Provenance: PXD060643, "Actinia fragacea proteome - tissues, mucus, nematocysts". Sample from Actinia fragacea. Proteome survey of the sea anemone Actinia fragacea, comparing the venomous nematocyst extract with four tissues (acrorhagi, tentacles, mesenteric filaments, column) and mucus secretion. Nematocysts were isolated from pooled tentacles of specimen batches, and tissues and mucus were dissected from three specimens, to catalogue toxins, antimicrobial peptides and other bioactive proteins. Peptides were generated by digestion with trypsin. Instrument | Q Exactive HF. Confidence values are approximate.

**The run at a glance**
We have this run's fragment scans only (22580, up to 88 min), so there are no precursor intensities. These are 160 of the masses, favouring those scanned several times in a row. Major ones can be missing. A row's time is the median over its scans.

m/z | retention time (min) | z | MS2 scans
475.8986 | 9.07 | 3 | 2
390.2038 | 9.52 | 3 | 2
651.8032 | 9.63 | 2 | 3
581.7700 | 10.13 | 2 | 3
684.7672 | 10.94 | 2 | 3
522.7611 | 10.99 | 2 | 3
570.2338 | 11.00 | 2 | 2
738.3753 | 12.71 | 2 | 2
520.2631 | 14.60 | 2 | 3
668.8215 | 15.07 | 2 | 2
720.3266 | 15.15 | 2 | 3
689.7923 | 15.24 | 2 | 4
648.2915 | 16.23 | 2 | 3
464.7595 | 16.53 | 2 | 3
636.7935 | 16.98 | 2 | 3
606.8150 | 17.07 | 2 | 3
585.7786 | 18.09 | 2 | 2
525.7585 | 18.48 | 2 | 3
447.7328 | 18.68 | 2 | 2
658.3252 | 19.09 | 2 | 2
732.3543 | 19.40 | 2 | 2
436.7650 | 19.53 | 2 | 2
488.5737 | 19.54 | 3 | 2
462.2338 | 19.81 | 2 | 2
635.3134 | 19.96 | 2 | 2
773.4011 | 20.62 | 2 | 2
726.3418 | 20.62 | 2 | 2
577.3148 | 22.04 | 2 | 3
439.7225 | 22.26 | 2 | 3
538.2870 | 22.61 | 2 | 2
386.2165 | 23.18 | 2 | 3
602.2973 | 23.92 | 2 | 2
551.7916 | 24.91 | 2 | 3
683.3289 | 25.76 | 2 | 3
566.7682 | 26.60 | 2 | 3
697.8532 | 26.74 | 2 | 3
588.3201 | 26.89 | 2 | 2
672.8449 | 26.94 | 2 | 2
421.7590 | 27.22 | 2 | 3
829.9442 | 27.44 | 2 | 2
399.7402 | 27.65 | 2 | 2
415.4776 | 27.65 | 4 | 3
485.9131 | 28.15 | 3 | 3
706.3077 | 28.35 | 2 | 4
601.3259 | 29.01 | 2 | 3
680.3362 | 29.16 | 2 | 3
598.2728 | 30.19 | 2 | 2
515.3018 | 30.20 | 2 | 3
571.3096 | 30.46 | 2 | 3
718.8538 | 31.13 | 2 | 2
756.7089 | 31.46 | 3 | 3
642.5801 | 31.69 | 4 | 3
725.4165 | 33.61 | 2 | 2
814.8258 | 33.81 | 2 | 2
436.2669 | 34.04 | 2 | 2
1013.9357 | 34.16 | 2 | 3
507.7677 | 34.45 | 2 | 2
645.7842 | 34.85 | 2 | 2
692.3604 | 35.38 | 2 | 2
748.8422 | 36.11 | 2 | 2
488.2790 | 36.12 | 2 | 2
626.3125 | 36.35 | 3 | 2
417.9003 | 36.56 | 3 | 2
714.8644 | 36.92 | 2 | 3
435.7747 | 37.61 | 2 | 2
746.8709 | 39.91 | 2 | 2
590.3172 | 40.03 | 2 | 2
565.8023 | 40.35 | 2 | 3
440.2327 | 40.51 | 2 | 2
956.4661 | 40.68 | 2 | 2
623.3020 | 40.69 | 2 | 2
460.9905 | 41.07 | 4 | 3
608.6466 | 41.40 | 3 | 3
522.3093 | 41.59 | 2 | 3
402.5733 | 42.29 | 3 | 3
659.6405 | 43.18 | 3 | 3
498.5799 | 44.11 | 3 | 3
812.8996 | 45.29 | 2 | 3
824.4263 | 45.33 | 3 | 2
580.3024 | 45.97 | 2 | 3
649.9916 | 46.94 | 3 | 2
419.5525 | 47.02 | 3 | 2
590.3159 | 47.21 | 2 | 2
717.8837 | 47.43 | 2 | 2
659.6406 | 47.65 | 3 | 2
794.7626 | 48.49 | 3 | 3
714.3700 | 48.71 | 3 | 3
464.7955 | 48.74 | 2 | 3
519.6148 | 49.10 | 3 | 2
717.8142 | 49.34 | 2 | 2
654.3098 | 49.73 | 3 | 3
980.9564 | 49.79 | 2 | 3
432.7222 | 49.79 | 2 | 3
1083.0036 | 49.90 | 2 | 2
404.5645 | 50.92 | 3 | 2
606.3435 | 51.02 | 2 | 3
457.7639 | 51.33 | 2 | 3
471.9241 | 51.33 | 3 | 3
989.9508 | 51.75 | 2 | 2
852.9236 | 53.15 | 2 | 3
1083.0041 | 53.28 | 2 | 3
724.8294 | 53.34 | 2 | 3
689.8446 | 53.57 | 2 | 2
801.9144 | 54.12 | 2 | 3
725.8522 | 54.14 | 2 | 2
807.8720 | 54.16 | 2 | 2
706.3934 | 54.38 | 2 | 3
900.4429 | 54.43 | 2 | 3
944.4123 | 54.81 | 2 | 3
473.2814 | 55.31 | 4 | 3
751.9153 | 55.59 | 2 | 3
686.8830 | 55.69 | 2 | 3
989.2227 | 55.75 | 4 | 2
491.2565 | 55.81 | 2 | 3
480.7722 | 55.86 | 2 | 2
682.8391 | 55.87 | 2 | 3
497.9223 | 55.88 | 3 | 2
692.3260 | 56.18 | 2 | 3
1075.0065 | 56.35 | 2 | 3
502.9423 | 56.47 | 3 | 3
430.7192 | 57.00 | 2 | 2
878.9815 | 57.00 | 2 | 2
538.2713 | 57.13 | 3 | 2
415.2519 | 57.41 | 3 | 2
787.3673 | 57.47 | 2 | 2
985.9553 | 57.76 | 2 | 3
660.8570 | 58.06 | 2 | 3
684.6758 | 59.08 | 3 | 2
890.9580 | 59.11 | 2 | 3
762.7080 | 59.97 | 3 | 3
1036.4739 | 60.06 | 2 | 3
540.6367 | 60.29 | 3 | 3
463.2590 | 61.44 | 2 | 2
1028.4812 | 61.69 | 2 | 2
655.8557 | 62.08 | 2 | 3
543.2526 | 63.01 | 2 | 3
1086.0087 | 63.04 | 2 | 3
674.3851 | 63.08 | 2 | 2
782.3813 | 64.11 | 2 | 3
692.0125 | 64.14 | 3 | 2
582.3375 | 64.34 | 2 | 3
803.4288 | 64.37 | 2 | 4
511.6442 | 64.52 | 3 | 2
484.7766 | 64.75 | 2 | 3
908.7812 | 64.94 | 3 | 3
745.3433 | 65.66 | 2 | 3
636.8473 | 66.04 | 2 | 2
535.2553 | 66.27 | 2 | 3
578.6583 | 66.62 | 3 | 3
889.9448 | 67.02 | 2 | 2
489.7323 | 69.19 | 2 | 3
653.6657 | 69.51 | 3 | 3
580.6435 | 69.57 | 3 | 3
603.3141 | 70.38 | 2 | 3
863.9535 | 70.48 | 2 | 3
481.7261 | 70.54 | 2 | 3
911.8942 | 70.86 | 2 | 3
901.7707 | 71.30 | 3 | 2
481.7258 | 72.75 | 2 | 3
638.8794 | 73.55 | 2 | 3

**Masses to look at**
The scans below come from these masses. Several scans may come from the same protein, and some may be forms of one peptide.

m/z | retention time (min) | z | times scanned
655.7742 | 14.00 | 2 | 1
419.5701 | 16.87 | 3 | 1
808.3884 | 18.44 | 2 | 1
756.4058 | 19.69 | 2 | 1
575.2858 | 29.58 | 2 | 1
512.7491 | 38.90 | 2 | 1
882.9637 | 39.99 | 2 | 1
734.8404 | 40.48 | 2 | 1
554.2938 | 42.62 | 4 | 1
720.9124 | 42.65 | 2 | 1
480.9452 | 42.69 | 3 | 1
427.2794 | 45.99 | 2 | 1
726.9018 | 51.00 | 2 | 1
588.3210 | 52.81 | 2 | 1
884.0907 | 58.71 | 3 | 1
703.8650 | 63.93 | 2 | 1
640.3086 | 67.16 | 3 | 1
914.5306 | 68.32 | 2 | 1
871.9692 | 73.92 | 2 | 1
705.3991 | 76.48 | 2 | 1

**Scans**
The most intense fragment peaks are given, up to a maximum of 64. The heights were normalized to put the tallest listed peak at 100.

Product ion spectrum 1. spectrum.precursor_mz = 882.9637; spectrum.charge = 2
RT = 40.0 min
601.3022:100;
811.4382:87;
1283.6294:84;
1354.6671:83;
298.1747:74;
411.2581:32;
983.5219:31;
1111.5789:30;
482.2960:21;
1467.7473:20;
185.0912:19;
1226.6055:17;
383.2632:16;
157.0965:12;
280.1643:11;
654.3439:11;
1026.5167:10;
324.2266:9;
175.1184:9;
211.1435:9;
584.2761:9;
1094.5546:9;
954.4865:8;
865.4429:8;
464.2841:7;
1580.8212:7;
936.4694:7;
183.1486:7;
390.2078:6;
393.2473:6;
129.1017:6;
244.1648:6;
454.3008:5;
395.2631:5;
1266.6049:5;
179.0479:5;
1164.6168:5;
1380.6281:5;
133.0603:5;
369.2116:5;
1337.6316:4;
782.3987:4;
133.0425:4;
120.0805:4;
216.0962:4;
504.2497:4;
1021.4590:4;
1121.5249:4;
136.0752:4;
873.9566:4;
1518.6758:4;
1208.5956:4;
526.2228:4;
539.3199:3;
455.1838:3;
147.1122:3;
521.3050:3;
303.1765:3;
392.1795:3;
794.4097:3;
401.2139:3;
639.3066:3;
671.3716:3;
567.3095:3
Sequences that fit:
1) SPLLAGDQTAPIPNSQR (prob. 99%)
From: Ragulator complex protein LAMTOR1 (LOC116292594, A0A6P8HHC1, Actinia tenebrosa)
Fragment assignments: 601.30 (y5), 811.44 (y7), 1283.63 (y12), 1354.67 (y13), 298.17 (b3), 411.26 (b4), 983.52 (y9), 1111.58 (y10), 482.30 (b5), 1467.75 (y14), 185.09 (b2), 1226.61 (y11), 383.26 (a4), 157.10 (a2), 280.16 (b3-18), 654.34 (b7), 324.23 (int. PLL), 175.12 (y1), 211.14 (int. PL), 584.28 (y5-17), 1094.55 (y10-17), 954.49 (b10), 865.44 (b9-18), 464.28 (b5-18), 1580.82 (y15), 936.47 (b10-18), 183.15 (int. PL-28), 390.21 (y3), 393.25 (b4-18), 454.30 (a5), 395.26 (int. PLLA), 1266.60 (y12-17), 1164.62 (b12), 1337.63 (y13-17), 782.40 (b8), 216.10 (int. SQ), 504.25 (y4), 873.96 (parent-18^2+), 1208.60 (y11-18), 539.32 (b6), 521.31 (b6-18), 303.18 (y2), 794.41 (y7-17), 567.31 (int. PLLAGD)

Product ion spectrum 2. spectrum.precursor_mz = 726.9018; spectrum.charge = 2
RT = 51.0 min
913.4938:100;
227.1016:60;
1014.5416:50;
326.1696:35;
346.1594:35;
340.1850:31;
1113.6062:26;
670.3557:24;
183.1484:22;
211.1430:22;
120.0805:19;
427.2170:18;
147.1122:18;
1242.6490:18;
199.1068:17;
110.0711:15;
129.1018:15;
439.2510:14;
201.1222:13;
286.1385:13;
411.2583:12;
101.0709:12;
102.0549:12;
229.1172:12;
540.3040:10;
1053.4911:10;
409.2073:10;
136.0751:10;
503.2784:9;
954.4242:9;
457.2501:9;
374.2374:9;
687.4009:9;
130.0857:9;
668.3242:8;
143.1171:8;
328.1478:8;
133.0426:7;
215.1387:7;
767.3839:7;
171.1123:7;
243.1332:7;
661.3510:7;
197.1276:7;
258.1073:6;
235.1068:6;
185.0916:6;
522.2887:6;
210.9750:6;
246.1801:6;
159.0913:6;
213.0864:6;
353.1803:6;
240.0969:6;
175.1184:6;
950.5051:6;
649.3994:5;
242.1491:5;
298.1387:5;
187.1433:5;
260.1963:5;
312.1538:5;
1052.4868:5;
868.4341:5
Sequences that fit:
1) LPEVTPEALEQVK (prob. 99%)
From: Multifunctional protein ADE2-like (LOC116293642, A0A6P8HPG3, Actinia tenebrosa)
Fragment assignments: 913.49 (y8), 227.10 (int. PE), 1014.54 (y9), 326.17 (int. PEV), 340.19 (b3), 1113.61 (y10), 670.36 (y12^2+), 183.15 (a2), 211.14 (b2), 427.22 (int. PEVT), 147.11 (y1), 1242.65 (y11), 199.11 (int. TP), 129.10 (y1-18), 439.25 (b4), 201.12 (int. VT), 411.26 (a4), 101.07 (Q immonium), 102.05 (E immonium), 229.12 (int. EV), 540.30 (b5), 503.28 (y4), 457.25 (y8^2+), 374.24 (y3), 687.40 (y6), 130.09 (y1-17), 668.32 (int. PEALEQ), 328.15 (int. TPE), 215.14 (int. LE-28), 171.11 (int. TP-28), 243.13 (int. LE), 661.35 (y12-18^2+), 258.11 (int. EQ), 522.29 (b5-18), 246.18 (y2), 240.10 (int. EQ-18), 298.14 (int. PEA)

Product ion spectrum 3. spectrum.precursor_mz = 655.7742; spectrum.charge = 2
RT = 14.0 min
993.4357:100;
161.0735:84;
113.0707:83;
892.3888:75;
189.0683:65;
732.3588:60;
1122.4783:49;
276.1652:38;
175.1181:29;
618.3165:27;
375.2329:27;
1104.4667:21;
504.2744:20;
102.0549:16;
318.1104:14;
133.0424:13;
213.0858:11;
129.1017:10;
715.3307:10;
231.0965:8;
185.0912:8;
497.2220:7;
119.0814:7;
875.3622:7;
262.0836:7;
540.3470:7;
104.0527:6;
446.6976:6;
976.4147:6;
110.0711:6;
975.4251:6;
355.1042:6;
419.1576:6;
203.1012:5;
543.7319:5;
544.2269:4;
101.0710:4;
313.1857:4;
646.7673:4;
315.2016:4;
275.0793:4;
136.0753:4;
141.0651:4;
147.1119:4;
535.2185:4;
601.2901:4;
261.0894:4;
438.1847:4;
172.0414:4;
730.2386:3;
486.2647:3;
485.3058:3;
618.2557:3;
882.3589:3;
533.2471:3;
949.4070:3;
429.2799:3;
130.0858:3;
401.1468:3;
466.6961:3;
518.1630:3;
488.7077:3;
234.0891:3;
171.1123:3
Sequences that fit:
1) GMETC[+57.0215]NNEVTR (prob. 99%)
From: serine--tRNA ligase (LOC116300296, A0A6P8IA72, Actinia tenebrosa)
Fragment assignments: 993.44 (y8), 161.07 (a2), 892.39 (y7), 189.07 (b2), 732.36 (y6), 1122.48 (y9), 276.17 (y2), 175.12 (y1), 618.32 (y5), 375.23 (y3), 1104.47 (y9-18), 504.27 (y4), 102.05 (E immonium), 318.11 (b3), 133.04 (C(cam) immonium), 213.09 (int. ET-18), 715.33 (y6-17), 231.10 (int. ET), 497.22 (y8^2+), 875.36 (y7-17), 262.08 (int. TC[+57.0215]), 104.05 (M immonium), 446.70 (y7^2+), 976.41 (y8-17), 975.43 (y8-18), 419.16 (b4), 203.10 (int. ET-28), 646.77 (parent-18^2+), 275.08 (int. C[+57.0215]N), 601.29 (y5-17), 261.09 (int. ME), 438.18 (y7-17^2+), 486.26 (y4-18), 618.26 (y10-18^2+), 401.15 (b4-18), 518.16 (int. C[+57.0215]NNE), 488.71 (y8-17^2+), 234.09 (int. TC[+57.0215]-28)

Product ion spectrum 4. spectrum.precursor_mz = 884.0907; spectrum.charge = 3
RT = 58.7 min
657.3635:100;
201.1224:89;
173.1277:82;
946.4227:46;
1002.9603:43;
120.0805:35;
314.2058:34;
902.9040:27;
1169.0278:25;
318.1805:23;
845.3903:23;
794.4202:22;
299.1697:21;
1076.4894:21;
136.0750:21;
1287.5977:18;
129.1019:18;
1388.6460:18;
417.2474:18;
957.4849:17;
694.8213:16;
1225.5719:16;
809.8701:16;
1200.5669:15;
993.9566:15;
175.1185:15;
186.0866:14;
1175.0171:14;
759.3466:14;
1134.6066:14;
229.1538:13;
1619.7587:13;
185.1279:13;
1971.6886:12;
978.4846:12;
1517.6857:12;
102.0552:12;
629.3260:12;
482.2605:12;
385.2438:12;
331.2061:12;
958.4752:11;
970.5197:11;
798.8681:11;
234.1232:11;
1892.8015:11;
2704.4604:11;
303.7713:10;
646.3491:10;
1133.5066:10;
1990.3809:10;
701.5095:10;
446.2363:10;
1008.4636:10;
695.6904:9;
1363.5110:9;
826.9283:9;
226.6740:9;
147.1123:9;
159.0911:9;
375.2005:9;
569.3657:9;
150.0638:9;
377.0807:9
Sequences that fit:
1) TVLANFLSDATETSGGEYHPTQGVR (prob. 90%)
From: Intraflagellar transport protein 22 homolog (LOC116296147, A0A6P8I5E8, Actinia tenebrosa)
Fragment assignments: 657.36 (y6), 201.12 (b2), 173.13 (a2), 946.42 (y18^2+), 1002.96 (y19^2+), 120.08 (F immonium), 314.21 (b3), 902.90 (y17^2+), 1169.03 (y22^2+), 845.39 (y16^2+), 794.42 (y7), 299.17 (int. LAN), 1076.49 (y20^2+), 136.08 (Y immonium), 1287.60 (y12), 1388.65 (y13), 957.48 (y8), 694.82 (y13^2+), 1225.57 (y23^2+), 809.87 (y15^2+), 1200.57 (y11), 993.96 (y19-18^2+), 175.12 (y1), 186.09 (int. AN), 759.35 (y14^2+), 185.13 (int. LA), 1517.69 (y14), 102.06 (E immonium), 629.33 (b6-17), 482.26 (b5-17), 385.24 (b4), 331.21 (y3), 646.35 (b6), 1133.51 (y21^2+), 446.24 (int. LANF), 375.20 (int. NFL)

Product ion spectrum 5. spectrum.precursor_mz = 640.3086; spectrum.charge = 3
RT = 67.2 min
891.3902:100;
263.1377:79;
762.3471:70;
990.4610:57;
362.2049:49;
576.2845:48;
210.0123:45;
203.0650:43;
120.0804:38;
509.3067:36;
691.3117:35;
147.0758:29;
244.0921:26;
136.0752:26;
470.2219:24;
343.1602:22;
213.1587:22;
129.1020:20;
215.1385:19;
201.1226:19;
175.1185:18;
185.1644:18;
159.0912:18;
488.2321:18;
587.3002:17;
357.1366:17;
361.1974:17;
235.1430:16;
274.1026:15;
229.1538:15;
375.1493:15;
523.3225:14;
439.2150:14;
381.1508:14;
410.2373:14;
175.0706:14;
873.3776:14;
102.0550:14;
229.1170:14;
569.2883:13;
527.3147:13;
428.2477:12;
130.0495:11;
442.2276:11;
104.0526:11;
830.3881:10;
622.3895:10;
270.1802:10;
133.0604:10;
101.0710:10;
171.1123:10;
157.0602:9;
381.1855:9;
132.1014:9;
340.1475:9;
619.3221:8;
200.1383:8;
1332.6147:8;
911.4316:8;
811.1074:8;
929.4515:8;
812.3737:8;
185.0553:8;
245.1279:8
Sequences that fit:
1) SDATLVDQVVEADSQWR (prob. 99%)
From: serine--tRNA ligase (LOC116300296, A0A6P8IA72, Actinia tenebrosa)
Fragment assignments: 891.39 (y7), 762.35 (y6), 990.46 (y8), 576.28 (y4), 203.07 (b2), 691.31 (y5), 244.09 (int. DQ), 470.22 (b5-18), 343.16 (int. VDQ), 213.16 (int. LV), 215.14 (int. TL), 201.12 (int. VE-28), 175.12 (y1), 185.16 (int. LV-28), 159.09 (W immonium), 488.23 (b5), 587.30 (b6), 357.14 (b4-18), 361.20 (y2), 274.10 (b3), 375.15 (b4), 175.07 (a2), 873.38 (y7-18), 102.06 (E immonium), 229.12 (int. VE), 569.29 (b6-18), 442.23 (int. VDQV), 830.39 (b8), 101.07 (Q immonium), 1332.61 (y11), 911.43 (b9-18), 929.45 (b9), 812.37 (b8-18), 185.06 (b2-18), 245.13 (y3^2+)

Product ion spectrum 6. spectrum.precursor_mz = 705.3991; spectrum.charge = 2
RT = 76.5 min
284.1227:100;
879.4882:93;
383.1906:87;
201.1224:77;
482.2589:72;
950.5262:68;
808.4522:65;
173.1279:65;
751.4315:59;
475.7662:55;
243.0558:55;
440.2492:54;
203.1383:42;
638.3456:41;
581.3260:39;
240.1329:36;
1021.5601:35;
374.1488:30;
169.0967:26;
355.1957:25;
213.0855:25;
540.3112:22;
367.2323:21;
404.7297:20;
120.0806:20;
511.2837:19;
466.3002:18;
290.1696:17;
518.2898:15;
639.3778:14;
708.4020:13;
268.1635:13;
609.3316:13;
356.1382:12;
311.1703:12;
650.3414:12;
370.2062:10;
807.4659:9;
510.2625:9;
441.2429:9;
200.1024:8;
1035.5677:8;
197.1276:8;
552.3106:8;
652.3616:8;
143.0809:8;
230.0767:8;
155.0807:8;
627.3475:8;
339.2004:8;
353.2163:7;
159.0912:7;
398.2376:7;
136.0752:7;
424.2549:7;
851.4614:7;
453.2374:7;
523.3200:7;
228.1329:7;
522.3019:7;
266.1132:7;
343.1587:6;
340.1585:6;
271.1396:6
Sequences that fit:
1) DPAVVVGLGAAAVSLA (prob. 90%)
From: Long-chain-fatty-acid--CoA ligase (LOC116286490, A0A6P8H8X4, Actinia tenebrosa)
Fragment assignments: 284.12 (b3), 879.49 (b10), 383.19 (b4), 201.12 (int. SL), 482.26 (b5), 950.53 (b11), 808.45 (b9), 173.13 (int. SL-28), 751.43 (b8), 203.14 (y2), 638.35 (b7), 581.33 (b6), 1021.56 (b12), 169.10 (int. PA), 355.20 (a4), 213.09 (b2), 367.23 (int. PAVV), 466.30 (int. PAVVV), 290.17 (y3), 268.16 (int. PAV), 200.10 (int. GAA), 143.08 (int. AA), 523.32 (int. PAVVVG), 228.13 (int. GLG), 266.11 (b3-18), 271.14 (int. GAAA)

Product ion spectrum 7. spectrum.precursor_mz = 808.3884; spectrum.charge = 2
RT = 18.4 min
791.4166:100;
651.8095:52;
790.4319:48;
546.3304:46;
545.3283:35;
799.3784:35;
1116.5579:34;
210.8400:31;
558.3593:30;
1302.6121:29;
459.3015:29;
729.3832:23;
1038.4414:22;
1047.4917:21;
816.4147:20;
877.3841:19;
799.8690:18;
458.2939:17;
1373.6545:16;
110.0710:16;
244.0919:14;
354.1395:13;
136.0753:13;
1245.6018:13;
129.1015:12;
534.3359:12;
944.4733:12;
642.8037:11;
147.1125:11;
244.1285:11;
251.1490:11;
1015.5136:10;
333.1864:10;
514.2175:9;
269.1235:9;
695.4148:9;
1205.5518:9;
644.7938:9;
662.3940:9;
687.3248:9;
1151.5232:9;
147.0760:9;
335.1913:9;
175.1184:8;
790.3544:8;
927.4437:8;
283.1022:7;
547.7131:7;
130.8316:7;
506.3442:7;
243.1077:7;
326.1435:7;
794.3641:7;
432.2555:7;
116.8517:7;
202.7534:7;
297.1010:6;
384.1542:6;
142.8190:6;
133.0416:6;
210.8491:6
Sequences that fit:
1) QNGAETAQSPAEVASR (prob. 99%)
From: 3-hydroxyisobutyrate dehydrogenase (LOC116288581, A0A6P8H7F7, Actinia tenebrosa)
Fragment assignments: 799.38 (parent-18^2+), 1116.56 (y11), 729.38 (y7), 1038.44 (b11-17), 816.41 (y8), 799.87 (parent-17^2+), 1373.65 (y14), 354.14 (b4-17), 1245.60 (y12), 944.47 (y9), 1015.51 (y10), 333.19 (y3), 687.32 (y14^2+), 175.12 (y1), 927.44 (y9-17), 283.10 (b3-17), 243.11 (b2), 432.26 (y4)

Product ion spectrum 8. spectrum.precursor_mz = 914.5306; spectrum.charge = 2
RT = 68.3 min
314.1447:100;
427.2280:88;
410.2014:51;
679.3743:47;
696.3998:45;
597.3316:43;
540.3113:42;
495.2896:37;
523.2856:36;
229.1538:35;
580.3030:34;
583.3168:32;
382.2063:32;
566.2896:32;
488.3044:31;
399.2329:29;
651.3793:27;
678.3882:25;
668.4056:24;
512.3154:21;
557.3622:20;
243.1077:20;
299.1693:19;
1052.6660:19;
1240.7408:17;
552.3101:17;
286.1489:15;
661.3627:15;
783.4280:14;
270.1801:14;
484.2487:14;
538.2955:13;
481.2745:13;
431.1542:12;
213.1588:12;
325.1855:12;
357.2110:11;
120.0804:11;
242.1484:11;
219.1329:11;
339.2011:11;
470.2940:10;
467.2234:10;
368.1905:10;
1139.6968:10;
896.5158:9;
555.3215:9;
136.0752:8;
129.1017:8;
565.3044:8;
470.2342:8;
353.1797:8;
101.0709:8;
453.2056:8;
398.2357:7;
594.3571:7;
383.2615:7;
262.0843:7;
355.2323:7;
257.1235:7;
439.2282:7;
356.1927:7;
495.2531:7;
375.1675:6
Sequences that fit:
1) IVTC[+57.0215]LTSPVVSLPVTIK with an M+1 precursor (prob. 55%)
2) something unlisted (prob. 45%)
From: non-specific serine/threonine protein kinase (LOC116302190, A0A6P8IKJ5, Actinia tenebrosa), if the peptide is right
Fragment assignments: 668.41 (y13-18^2+), 557.36 (y5), 1052.67 (y10), 1240.74 (y12), 213.16 (b2), 1139.70 (y11), 129.10 (y1-18)

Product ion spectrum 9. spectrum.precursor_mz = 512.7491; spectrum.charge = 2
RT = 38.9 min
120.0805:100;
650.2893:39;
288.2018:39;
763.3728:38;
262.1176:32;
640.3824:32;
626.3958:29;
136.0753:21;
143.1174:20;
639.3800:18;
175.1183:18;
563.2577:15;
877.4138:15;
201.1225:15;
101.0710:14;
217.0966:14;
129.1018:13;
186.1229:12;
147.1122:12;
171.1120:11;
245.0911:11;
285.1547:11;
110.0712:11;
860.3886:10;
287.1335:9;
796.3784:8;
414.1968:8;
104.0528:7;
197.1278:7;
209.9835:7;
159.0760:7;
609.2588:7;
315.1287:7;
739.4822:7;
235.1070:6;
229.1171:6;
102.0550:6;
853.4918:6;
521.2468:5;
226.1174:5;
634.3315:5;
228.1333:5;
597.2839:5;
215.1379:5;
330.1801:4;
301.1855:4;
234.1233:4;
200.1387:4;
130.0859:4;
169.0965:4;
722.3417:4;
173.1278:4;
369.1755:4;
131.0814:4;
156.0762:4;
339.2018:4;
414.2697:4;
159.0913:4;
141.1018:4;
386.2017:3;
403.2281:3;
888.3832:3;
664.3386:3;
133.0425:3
Sequences that fit:
1) FNLSC[+57.0215]DLR (prob. 99%)
From: Multifunctional protein ADE2-like (LOC116293642, A0A6P8HPG3, Actinia tenebrosa)
Fragment assignments: 120.08 (F immonium), 650.29 (y5), 288.20 (y2), 763.37 (y6), 262.12 (b2), 175.12 (y1), 563.26 (y4), 877.41 (y7), 201.12 (int. LS), 245.09 (b2-17), 860.39 (y7-17), 229.12 (int. DL), 228.13 (int. NL), 234.12 (a2), 200.14 (int. NL-28), 173.13 (int. LS-28), 386.20 (y3-17), 403.23 (y3), 133.04 (C(cam) immonium)

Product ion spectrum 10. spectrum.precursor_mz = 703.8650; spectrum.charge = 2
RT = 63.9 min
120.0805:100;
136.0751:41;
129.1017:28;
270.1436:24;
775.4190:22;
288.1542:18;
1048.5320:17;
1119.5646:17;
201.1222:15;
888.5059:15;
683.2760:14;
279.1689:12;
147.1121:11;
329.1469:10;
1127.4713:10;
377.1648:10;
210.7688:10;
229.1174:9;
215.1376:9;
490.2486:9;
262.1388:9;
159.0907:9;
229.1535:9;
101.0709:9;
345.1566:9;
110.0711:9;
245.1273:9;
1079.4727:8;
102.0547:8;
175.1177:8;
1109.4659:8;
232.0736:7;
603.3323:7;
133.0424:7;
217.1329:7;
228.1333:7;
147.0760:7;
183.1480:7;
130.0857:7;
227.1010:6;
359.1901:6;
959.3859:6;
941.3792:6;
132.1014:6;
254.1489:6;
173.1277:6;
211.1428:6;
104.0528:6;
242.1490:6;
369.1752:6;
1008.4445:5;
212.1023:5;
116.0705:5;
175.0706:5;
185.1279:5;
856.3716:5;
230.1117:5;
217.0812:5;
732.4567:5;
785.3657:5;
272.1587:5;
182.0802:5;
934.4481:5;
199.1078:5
Sequences that fit:
1) SSLAC[+57.0215]LATLIDDK (prob. 99%)
From: non-specific serine/threonine protein kinase (LOC116302190, A0A6P8IKJ5, Actinia tenebrosa)
Fragment assignments: 129.10 (y1-18), 270.14 (b3-18), 775.42 (y7), 288.15 (b3), 1048.53 (y9), 1119.56 (y10), 888.51 (y8), 147.11 (y1), 377.16 (y3), 490.25 (y4), 262.14 (y2), 345.16 (int. LAC[+57.0215]), 603.33 (y5), 133.04 (C(cam) immonium), 147.08 (a2), 130.09 (y1-17), 359.19 (b4), 254.15 (int. SLA-18), 175.07 (b2), 272.16 (int. SLA)

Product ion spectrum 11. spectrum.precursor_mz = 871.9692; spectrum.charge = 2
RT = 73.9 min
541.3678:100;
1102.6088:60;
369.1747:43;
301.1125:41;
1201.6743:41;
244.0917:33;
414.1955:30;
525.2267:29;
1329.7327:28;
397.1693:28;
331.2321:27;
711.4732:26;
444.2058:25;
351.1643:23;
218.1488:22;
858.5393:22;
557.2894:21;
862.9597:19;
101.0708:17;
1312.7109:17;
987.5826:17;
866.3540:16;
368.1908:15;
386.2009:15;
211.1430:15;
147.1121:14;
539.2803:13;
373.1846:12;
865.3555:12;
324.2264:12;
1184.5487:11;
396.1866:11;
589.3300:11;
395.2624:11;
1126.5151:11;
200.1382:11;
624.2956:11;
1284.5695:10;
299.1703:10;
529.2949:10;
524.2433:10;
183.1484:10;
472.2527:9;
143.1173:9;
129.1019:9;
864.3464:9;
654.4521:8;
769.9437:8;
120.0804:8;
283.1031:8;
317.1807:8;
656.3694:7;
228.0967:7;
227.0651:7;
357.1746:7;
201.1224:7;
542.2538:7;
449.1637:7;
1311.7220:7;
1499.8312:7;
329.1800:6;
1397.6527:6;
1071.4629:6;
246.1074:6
Sequences that fit:
1) QDGIQVDEFGLPILAK (prob. 99%)
From: Charged multivesicular body protein 5 (LOC116302441, A0A6P8ILD7, Actinia tenebrosa)
Fragment assignments: 541.37 (y5), 1102.61 (y10), 301.11 (b3), 1201.67 (y11), 244.09 (b2), 414.20 (b4), 525.23 (b5-17), 1329.73 (y12), 397.17 (b4-17), 331.23 (y3), 711.47 (y7), 218.15 (y2), 858.54 (y8), 862.96 (parent-18^2+), 101.07 (a1), 1312.71 (y12-17), 987.58 (y9), 386.20 (a4), 211.14 (int. LP), 147.11 (y1), 324.23 (int. LPI), 1184.55 (b11-18), 396.19 (b4-18), 395.26 (int. PILA), 200.14 (y2-18), 624.30 (b6-17), 299.17 (int. GIQ), 524.24 (b5-18), 183.15 (int. LP-28), 129.10 (y1-18), 654.45 (y6), 120.08 (F immonium), 283.10 (b3-18), 656.37 (y12-18^2+), 227.07 (b2-17), 201.12 (y2-17), 542.25 (b5), 449.16 (int. DEFG), 1311.72 (y12-18), 1499.83 (y14), 1071.46 (b10-18)

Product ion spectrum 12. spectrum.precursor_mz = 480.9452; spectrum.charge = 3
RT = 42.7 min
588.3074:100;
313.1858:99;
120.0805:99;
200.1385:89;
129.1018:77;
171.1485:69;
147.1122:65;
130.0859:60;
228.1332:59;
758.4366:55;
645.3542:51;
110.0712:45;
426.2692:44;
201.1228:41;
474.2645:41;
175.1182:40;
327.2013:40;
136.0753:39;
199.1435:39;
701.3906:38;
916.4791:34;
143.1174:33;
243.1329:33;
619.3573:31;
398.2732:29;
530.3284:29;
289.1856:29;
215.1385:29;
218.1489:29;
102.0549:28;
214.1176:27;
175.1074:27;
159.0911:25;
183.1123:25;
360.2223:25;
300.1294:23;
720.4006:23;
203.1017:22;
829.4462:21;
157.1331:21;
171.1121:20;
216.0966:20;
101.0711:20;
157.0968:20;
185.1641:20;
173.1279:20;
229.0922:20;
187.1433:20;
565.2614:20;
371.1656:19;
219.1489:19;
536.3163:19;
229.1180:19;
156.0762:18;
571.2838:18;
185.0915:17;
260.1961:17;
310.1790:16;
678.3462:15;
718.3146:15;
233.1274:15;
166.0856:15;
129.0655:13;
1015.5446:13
Sequences that fit:
1) VVNIVSGALNNAAAK (prob. 99%)
From: serine--tRNA ligase (LOC116300296, A0A6P8IA72, Actinia tenebrosa)
Fragment assignments: 588.31 (y6), 313.19 (b3), 200.14 (y2-18), 129.10 (y1-18), 171.15 (a2), 147.11 (y1), 130.09 (y1-17), 426.27 (b4), 201.12 (y2-17), 474.26 (y5), 327.20 (int. VNI), 199.14 (b2), 701.39 (y7), 916.48 (y10), 398.27 (a4), 289.19 (y3), 218.15 (y2), 214.12 (int. AAA), 360.22 (y4), 300.13 (int. NNA), 829.45 (y9), 216.10 (int. SGA), 371.17 (int. NNAA), 571.28 (y6-17), 1015.54 (y11)

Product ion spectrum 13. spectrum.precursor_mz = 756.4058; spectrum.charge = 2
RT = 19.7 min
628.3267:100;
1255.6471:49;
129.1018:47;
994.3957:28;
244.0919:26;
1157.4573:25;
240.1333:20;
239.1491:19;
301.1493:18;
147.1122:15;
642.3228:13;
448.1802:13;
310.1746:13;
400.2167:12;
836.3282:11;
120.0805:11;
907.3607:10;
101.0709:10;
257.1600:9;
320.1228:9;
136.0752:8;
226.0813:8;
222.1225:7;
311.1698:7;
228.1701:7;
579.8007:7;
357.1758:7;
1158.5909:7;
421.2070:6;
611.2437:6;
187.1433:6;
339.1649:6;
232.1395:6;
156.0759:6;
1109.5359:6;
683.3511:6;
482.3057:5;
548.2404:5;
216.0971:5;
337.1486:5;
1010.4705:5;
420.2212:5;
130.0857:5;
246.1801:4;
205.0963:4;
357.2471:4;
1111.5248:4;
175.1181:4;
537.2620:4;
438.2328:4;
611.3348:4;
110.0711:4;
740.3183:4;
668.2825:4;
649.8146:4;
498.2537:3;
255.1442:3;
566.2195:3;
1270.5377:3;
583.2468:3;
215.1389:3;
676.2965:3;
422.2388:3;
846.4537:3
Sequences that fit:
1) KQPPTNEELASAVK (prob. 90%)
From: Protein DEK-like (LOC116304115, A0A6P8IRP1, Actinia tenebrosa)
Fragment assignments: 628.33 (y12^2+), 1255.65 (y12), 129.10 (y1-18), 240.13 (b2-17), 239.15 (b2-18), 147.11 (y1), 101.07 (Q immonium), 257.16 (b2), 228.17 (y2-18), 579.80 (y11^2+), 1158.59 (y11), 683.35 (b13^2+), 130.09 (y1-17), 246.18 (y2), 668.28 (int. PPTNEE), 846.45 (y8)

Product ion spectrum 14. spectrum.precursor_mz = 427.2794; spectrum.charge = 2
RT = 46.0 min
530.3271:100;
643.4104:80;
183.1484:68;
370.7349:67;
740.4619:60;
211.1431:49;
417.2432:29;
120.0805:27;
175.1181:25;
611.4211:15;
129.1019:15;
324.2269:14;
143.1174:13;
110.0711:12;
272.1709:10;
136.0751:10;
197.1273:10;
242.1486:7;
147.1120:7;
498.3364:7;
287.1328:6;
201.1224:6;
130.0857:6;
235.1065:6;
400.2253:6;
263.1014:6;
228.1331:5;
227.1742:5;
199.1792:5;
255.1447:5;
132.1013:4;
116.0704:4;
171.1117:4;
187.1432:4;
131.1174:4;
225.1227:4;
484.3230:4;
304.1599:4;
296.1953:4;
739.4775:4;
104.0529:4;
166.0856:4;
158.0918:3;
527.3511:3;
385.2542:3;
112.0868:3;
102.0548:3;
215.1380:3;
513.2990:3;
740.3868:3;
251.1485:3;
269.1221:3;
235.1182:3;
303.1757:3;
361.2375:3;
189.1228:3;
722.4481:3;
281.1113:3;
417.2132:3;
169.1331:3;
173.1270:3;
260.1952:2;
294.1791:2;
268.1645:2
Sequences that fit:
1) IPLLLER (prob. 99%)
From: Long-chain-fatty-acid--CoA ligase (LOC116286490, A0A6P8H8X4, Actinia tenebrosa)
Fragment assignments: 530.33 (y4), 643.41 (y5), 183.15 (a2), 370.73 (y6^2+), 740.46 (y6), 211.14 (b2), 417.24 (y3), 175.12 (y1), 324.23 (b3), 287.13 (y2-17), 227.17 (int. LL), 199.18 (int. LL-28), 304.16 (y2), 158.09 (y1-17), 112.09 (R-17 immonium), 102.05 (E immonium), 513.30 (y4-17), 722.45 (y6-18)

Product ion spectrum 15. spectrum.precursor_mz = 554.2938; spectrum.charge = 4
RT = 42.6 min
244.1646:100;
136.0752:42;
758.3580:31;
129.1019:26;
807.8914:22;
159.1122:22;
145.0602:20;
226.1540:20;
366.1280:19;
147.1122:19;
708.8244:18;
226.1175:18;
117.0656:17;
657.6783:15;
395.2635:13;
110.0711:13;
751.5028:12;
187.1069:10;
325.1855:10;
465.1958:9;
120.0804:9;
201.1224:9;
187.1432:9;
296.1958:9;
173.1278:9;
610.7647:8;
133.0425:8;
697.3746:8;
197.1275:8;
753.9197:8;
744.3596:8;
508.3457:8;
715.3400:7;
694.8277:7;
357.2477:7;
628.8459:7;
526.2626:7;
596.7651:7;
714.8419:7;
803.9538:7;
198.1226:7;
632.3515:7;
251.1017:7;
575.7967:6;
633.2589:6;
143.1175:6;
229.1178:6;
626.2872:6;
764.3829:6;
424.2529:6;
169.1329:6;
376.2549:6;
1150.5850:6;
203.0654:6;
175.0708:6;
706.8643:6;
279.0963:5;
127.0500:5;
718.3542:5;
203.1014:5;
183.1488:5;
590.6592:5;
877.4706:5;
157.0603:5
Sequences that fit:
1) GSVSDYVIHHAHC[+57.0215]PVVVIPK (prob. 90%)
From: Uncharacterized protein LOC116287466 (LOC116287466, A0A6P8H327, Actinia tenebrosa)
Fragment assignments: 244.16 (y2), 136.08 (Y immonium), 129.10 (y1-18), 145.06 (b2), 226.15 (y2-18), 366.13 (int. SDY), 147.11 (y1), 226.12 (b3-18), 117.07 (a2), 395.26 (int. PVVV), 110.07 (H immonium), 751.50 (y7), 465.20 (int. VSDY), 296.20 (int. PVV), 133.04 (C(cam) immonium), 697.37 (y12^2+), 753.92 (y13^2+), 508.35 (int. PVVVI), 357.25 (y3), 628.85 (y11^2+), 376.25 (y7^2+), 127.05 (b2-18)

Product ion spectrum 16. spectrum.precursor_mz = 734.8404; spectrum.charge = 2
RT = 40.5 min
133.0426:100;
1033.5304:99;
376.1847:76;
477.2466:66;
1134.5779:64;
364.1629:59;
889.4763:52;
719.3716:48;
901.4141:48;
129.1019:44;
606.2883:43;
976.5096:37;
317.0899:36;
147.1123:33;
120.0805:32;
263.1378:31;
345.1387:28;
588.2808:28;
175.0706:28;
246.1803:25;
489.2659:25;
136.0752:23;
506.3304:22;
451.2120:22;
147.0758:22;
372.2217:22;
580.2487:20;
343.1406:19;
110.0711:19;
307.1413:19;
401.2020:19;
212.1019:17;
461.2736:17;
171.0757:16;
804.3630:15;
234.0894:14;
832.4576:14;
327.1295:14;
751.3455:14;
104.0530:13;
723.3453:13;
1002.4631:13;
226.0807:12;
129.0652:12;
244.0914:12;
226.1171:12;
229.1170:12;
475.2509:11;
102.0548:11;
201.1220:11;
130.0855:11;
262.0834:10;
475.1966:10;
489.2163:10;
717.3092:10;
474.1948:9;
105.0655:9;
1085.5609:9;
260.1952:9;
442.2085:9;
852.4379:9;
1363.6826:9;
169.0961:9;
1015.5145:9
Sequences that fit:
1) SSC[+57.0215]TGSGLLELGC[+57.0215]K (prob. 99%)
From: Long-chain-fatty-acid--CoA ligase (LOC116286490, A0A6P8H8X4, Actinia tenebrosa)
Fragment assignments: 133.04 (C(cam) immonium), 1033.53 (y10), 477.25 (y4), 1134.58 (y11), 364.16 (y3), 889.48 (y8), 719.37 (y6), 129.10 (y1-18), 606.29 (y5), 976.51 (y9), 317.09 (b3-18), 147.11 (y1), 588.28 (y5-18), 175.07 (b2), 147.08 (a2), 307.14 (y2), 234.09 (int. C[+57.0215]T-28), 832.46 (y7), 102.05 (E immonium), 130.09 (y1-17), 262.08 (int. C[+57.0215]T), 1015.51 (y10-18)

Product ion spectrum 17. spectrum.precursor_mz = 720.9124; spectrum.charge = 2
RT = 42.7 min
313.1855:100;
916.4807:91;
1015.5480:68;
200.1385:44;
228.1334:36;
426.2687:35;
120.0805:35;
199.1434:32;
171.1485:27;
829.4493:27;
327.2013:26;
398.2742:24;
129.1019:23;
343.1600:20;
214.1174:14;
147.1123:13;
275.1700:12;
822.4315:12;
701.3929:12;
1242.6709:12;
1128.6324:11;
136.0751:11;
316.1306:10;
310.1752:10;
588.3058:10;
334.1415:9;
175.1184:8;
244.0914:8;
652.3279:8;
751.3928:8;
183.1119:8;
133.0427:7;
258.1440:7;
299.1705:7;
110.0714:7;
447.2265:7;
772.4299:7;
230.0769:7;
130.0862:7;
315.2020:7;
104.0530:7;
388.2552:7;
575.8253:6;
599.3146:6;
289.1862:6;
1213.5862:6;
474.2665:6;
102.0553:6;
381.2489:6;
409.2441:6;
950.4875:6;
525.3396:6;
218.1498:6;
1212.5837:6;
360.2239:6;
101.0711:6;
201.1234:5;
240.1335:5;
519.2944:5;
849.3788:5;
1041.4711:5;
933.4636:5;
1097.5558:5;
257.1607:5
Same neutral mass as scan 12, in a different charge state and at about the same time. Recurring here: that scan's y3, y4, y5, y6, y7, y9, y10 and y11.
Sequences that fit:
1) VVNIVSGALNNAAAK (prob. 99%)
From: serine--tRNA ligase (LOC116300296, A0A6P8IA72, Actinia tenebrosa)
Fragment assignments: 313.19 (b3), 916.48 (y10), 1015.55 (y11), 200.14 (y2-18), 228.13 (int. NI), 426.27 (b4), 199.14 (b2), 171.15 (a2), 829.45 (y9), 327.20 (int. VNI), 398.27 (a4), 129.10 (y1-18), 214.12 (int. VN), 147.11 (y1), 701.39 (y7), 1242.67 (y13), 1128.63 (y12), 588.31 (y6), 299.17 (int. ALN), 772.43 (y8), 130.09 (y1-17), 289.19 (y3), 474.27 (y5), 409.24 (b4-17), 525.34 (b5), 218.15 (y2), 360.22 (y4), 201.12 (y2-17)

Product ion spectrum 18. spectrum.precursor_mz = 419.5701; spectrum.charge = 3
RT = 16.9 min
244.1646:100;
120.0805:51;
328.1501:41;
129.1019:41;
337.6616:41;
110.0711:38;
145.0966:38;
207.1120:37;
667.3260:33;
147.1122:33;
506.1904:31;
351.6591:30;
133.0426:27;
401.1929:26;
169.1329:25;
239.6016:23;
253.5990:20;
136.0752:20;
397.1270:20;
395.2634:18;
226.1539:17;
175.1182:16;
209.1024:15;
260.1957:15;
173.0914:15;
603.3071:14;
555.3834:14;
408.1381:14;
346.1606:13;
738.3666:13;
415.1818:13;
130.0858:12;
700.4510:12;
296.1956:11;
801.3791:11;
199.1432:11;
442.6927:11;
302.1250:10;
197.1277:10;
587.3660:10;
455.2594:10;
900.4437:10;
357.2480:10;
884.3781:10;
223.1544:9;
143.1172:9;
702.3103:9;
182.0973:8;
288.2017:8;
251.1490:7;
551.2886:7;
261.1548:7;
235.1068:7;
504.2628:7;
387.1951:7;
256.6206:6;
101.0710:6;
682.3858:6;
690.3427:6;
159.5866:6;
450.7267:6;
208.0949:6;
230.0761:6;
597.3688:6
Compared with scan 15, this peptide measures about 957.46 Da lighter. Recurring here: scan 15's y1, y2 and y3.
Sequences that fit:
1) HAHC[+57.0215]PVVVIPK (prob. 99%)
From: Uncharacterized protein LOC116287466 (LOC116287466, A0A6P8H327, Actinia tenebrosa)
Fragment assignments: 244.16 (y2), 328.15 (b3-18), 129.10 (y1-18), 110.07 (H immonium), 147.11 (y1), 506.19 (b4), 351.66 (b6^2+), 133.04 (C(cam) immonium), 401.19 (b7^2+), 253.60 (b4^2+), 395.26 (int. PVVV), 226.15 (y2-18), 209.10 (b2), 555.38 (y5), 346.16 (b3), 130.09 (y1-17), 296.20 (int. PVV), 801.38 (b7), 302.13 (b5^2+), 900.44 (b8), 357.25 (y3), 702.31 (b6), 450.73 (b8^2+)

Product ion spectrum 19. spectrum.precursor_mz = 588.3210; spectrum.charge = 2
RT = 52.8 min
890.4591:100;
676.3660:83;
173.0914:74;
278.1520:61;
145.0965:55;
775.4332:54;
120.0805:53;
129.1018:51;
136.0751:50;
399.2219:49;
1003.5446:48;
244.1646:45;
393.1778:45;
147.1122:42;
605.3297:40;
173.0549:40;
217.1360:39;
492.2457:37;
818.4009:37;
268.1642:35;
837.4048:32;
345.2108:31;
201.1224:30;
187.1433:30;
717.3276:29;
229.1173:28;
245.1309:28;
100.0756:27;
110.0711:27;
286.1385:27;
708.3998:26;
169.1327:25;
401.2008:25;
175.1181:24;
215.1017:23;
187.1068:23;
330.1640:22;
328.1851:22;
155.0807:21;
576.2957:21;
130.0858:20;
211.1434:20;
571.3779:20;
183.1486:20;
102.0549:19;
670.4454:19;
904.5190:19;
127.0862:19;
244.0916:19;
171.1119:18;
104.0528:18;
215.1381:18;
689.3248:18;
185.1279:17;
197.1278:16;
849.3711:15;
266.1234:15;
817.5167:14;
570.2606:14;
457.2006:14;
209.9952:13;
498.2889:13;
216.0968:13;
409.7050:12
Sequences that fit:
1) ATLDVALVDMK (prob. 99%)
From: Multifunctional protein ADE2-like (LOC116293642, A0A6P8HPG3, Actinia tenebrosa)
Fragment assignments: 890.46 (y8), 676.37 (y6), 173.09 (b2), 278.15 (y2), 145.10 (a2), 775.43 (y7), 129.10 (y1-18), 399.22 (int. LDVA), 1003.54 (y9), 393.18 (y3), 147.11 (y1), 605.33 (y5), 492.25 (y4), 268.16 (b3-18), 286.14 (int. DVA), 401.20 (b4), 330.16 (int. TLD), 328.19 (int. LDV), 155.08 (b2-18), 130.09 (y1-17), 104.05 (M immonium)

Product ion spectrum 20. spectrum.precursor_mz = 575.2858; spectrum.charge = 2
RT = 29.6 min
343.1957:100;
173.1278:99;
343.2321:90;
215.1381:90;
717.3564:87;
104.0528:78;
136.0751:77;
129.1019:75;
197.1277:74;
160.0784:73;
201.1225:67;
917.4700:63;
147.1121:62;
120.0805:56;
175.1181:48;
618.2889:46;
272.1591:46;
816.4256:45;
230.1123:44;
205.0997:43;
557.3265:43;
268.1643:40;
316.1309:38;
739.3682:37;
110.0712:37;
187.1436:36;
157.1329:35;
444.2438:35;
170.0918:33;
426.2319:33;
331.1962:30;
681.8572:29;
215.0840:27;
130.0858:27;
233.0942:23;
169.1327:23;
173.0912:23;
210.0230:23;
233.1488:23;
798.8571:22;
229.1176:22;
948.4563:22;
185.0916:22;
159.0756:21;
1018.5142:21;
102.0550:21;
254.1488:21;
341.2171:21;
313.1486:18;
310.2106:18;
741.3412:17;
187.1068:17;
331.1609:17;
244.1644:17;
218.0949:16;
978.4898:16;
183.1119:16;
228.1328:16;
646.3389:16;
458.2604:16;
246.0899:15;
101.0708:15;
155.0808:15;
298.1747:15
Sequences that fit:
1) MTTVVC[+57.0215]DPVK (prob. 99%)
From: Long-chain-fatty-acid--CoA ligase (LOC116286490, A0A6P8H8X4, Actinia tenebrosa)
Fragment assignments: 343.23 (y3), 717.36 (y6), 104.05 (M immonium), 129.10 (y1-18), 917.47 (y8), 147.11 (y1), 618.29 (y5), 816.43 (y7), 205.10 (a2), 316.13 (b3-18), 215.08 (b2-18), 130.09 (y1-17), 233.09 (b2), 1018.51 (y9), 458.26 (y4)

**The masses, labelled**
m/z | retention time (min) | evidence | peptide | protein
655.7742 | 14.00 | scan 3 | GMETC[+57.0215]NNEVTR | serine--tRNA ligase (A0A6P8IA72)
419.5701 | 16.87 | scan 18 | HAHC[+57.0215]PVVVIPK | Uncharacterized protein LOC116287466 (A0A6P8H327)
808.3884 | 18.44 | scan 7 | QNGAETAQSPAEVASR | 3-hydroxyisobutyrate dehydrogenase (A0A6P8H7F7)
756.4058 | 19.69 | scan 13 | KQPPTNEELASAVK | Protein DEK-like (A0A6P8IRP1)
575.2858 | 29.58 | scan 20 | MTTVVC[+57.0215]DPVK | Long-chain-fatty-acid--CoA ligase (A0A6P8H8X4)
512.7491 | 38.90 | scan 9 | FNLSC[+57.0215]DLR | Multifunctional protein ADE2-like (A0A6P8HPG3)
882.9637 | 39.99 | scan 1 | SPLLAGDQTAPIPNSQR | Ragulator complex protein LAMTOR1 (A0A6P8HHC1)
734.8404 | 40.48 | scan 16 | SSC[+57.0215]TGSGLLELGC[+57.0215]K | Long-chain-fatty-acid--CoA ligase (A0A6P8H8X4)
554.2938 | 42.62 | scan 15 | GSVSDYVIHHAHC[+57.0215]PVVVIPK | Uncharacterized protein LOC116287466 (A0A6P8H327)
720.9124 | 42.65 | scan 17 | VVNIVSGALNNAAAK | serine--tRNA ligase (A0A6P8IA72)
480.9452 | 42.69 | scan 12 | VVNIVSGALNNAAAK | serine--tRNA ligase (A0A6P8IA72)
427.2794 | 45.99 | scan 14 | IPLLLER | Long-chain-fatty-acid--CoA ligase (A0A6P8H8X4)
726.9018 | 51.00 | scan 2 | LPEVTPEALEQVK | Multifunctional protein ADE2-like (A0A6P8HPG3)
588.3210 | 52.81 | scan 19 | ATLDVALVDMK | Multifunctional protein ADE2-like (A0A6P8HPG3)
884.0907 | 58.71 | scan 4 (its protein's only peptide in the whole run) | TVLANFLSDATETSGGEYHPTQGVR | Intraflagellar transport protein 22 homolog (A0A6P8I5E8) (rests on one peptide)
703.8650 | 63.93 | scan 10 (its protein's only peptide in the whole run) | SSLAC[+57.0215]LATLIDDK | non-specific serine/threonine protein kinase (A0A6P8IKJ5) (rests on one peptide)
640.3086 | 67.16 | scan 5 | SDATLVDQVVEADSQWR | serine--tRNA ligase (A0A6P8IA72)
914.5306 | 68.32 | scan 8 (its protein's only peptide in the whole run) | IVTC[+57.0215]LTSPVVSLPVTIK with an M+1 precursor (uncertain) | non-specific serine/threonine protein kinase (A0A6P8IKJ5), if the peptide is right (rests on one peptide)
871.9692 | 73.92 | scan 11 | QDGIQVDEFGLPILAK | Charged multivesicular body protein 5 (A0A6P8ILD7)
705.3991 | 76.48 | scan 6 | DPAVVVGLGAAAVSLA | Long-chain-fatty-acid--CoA ligase (A0A6P8H8X4)

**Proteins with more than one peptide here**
- Scans 2, 9 and 19: 3 peptides of Multifunctional protein ADE2-like (LOC116293642, A0A6P8HPG3, Actinia tenebrosa). These scans cover residues 190-200, 243-255 and 299-306 of its 432 residues.
- Scans 3, 5, 12 and 17: 3 peptides of serine--tRNA ligase (LOC116300296, A0A6P8IA72, Actinia tenebrosa). These scans cover residues 28-44, 114-124 and 358-372 of its 510 residues.
- Scans 6, 14, 16 and 20: 4 peptides of Long-chain-fatty-acid--CoA ligase (LOC116286490, A0A6P8H8X4, Actinia tenebrosa). These scans cover residues 15-30, 117-130 and 184-200 of its 687 residues.
- Scans 15 and 18: 2 peptides of Uncharacterized protein LOC116287466 (LOC116287466, A0A6P8H327, Actinia tenebrosa). These scans cover residues 135-154 of its 160 residues.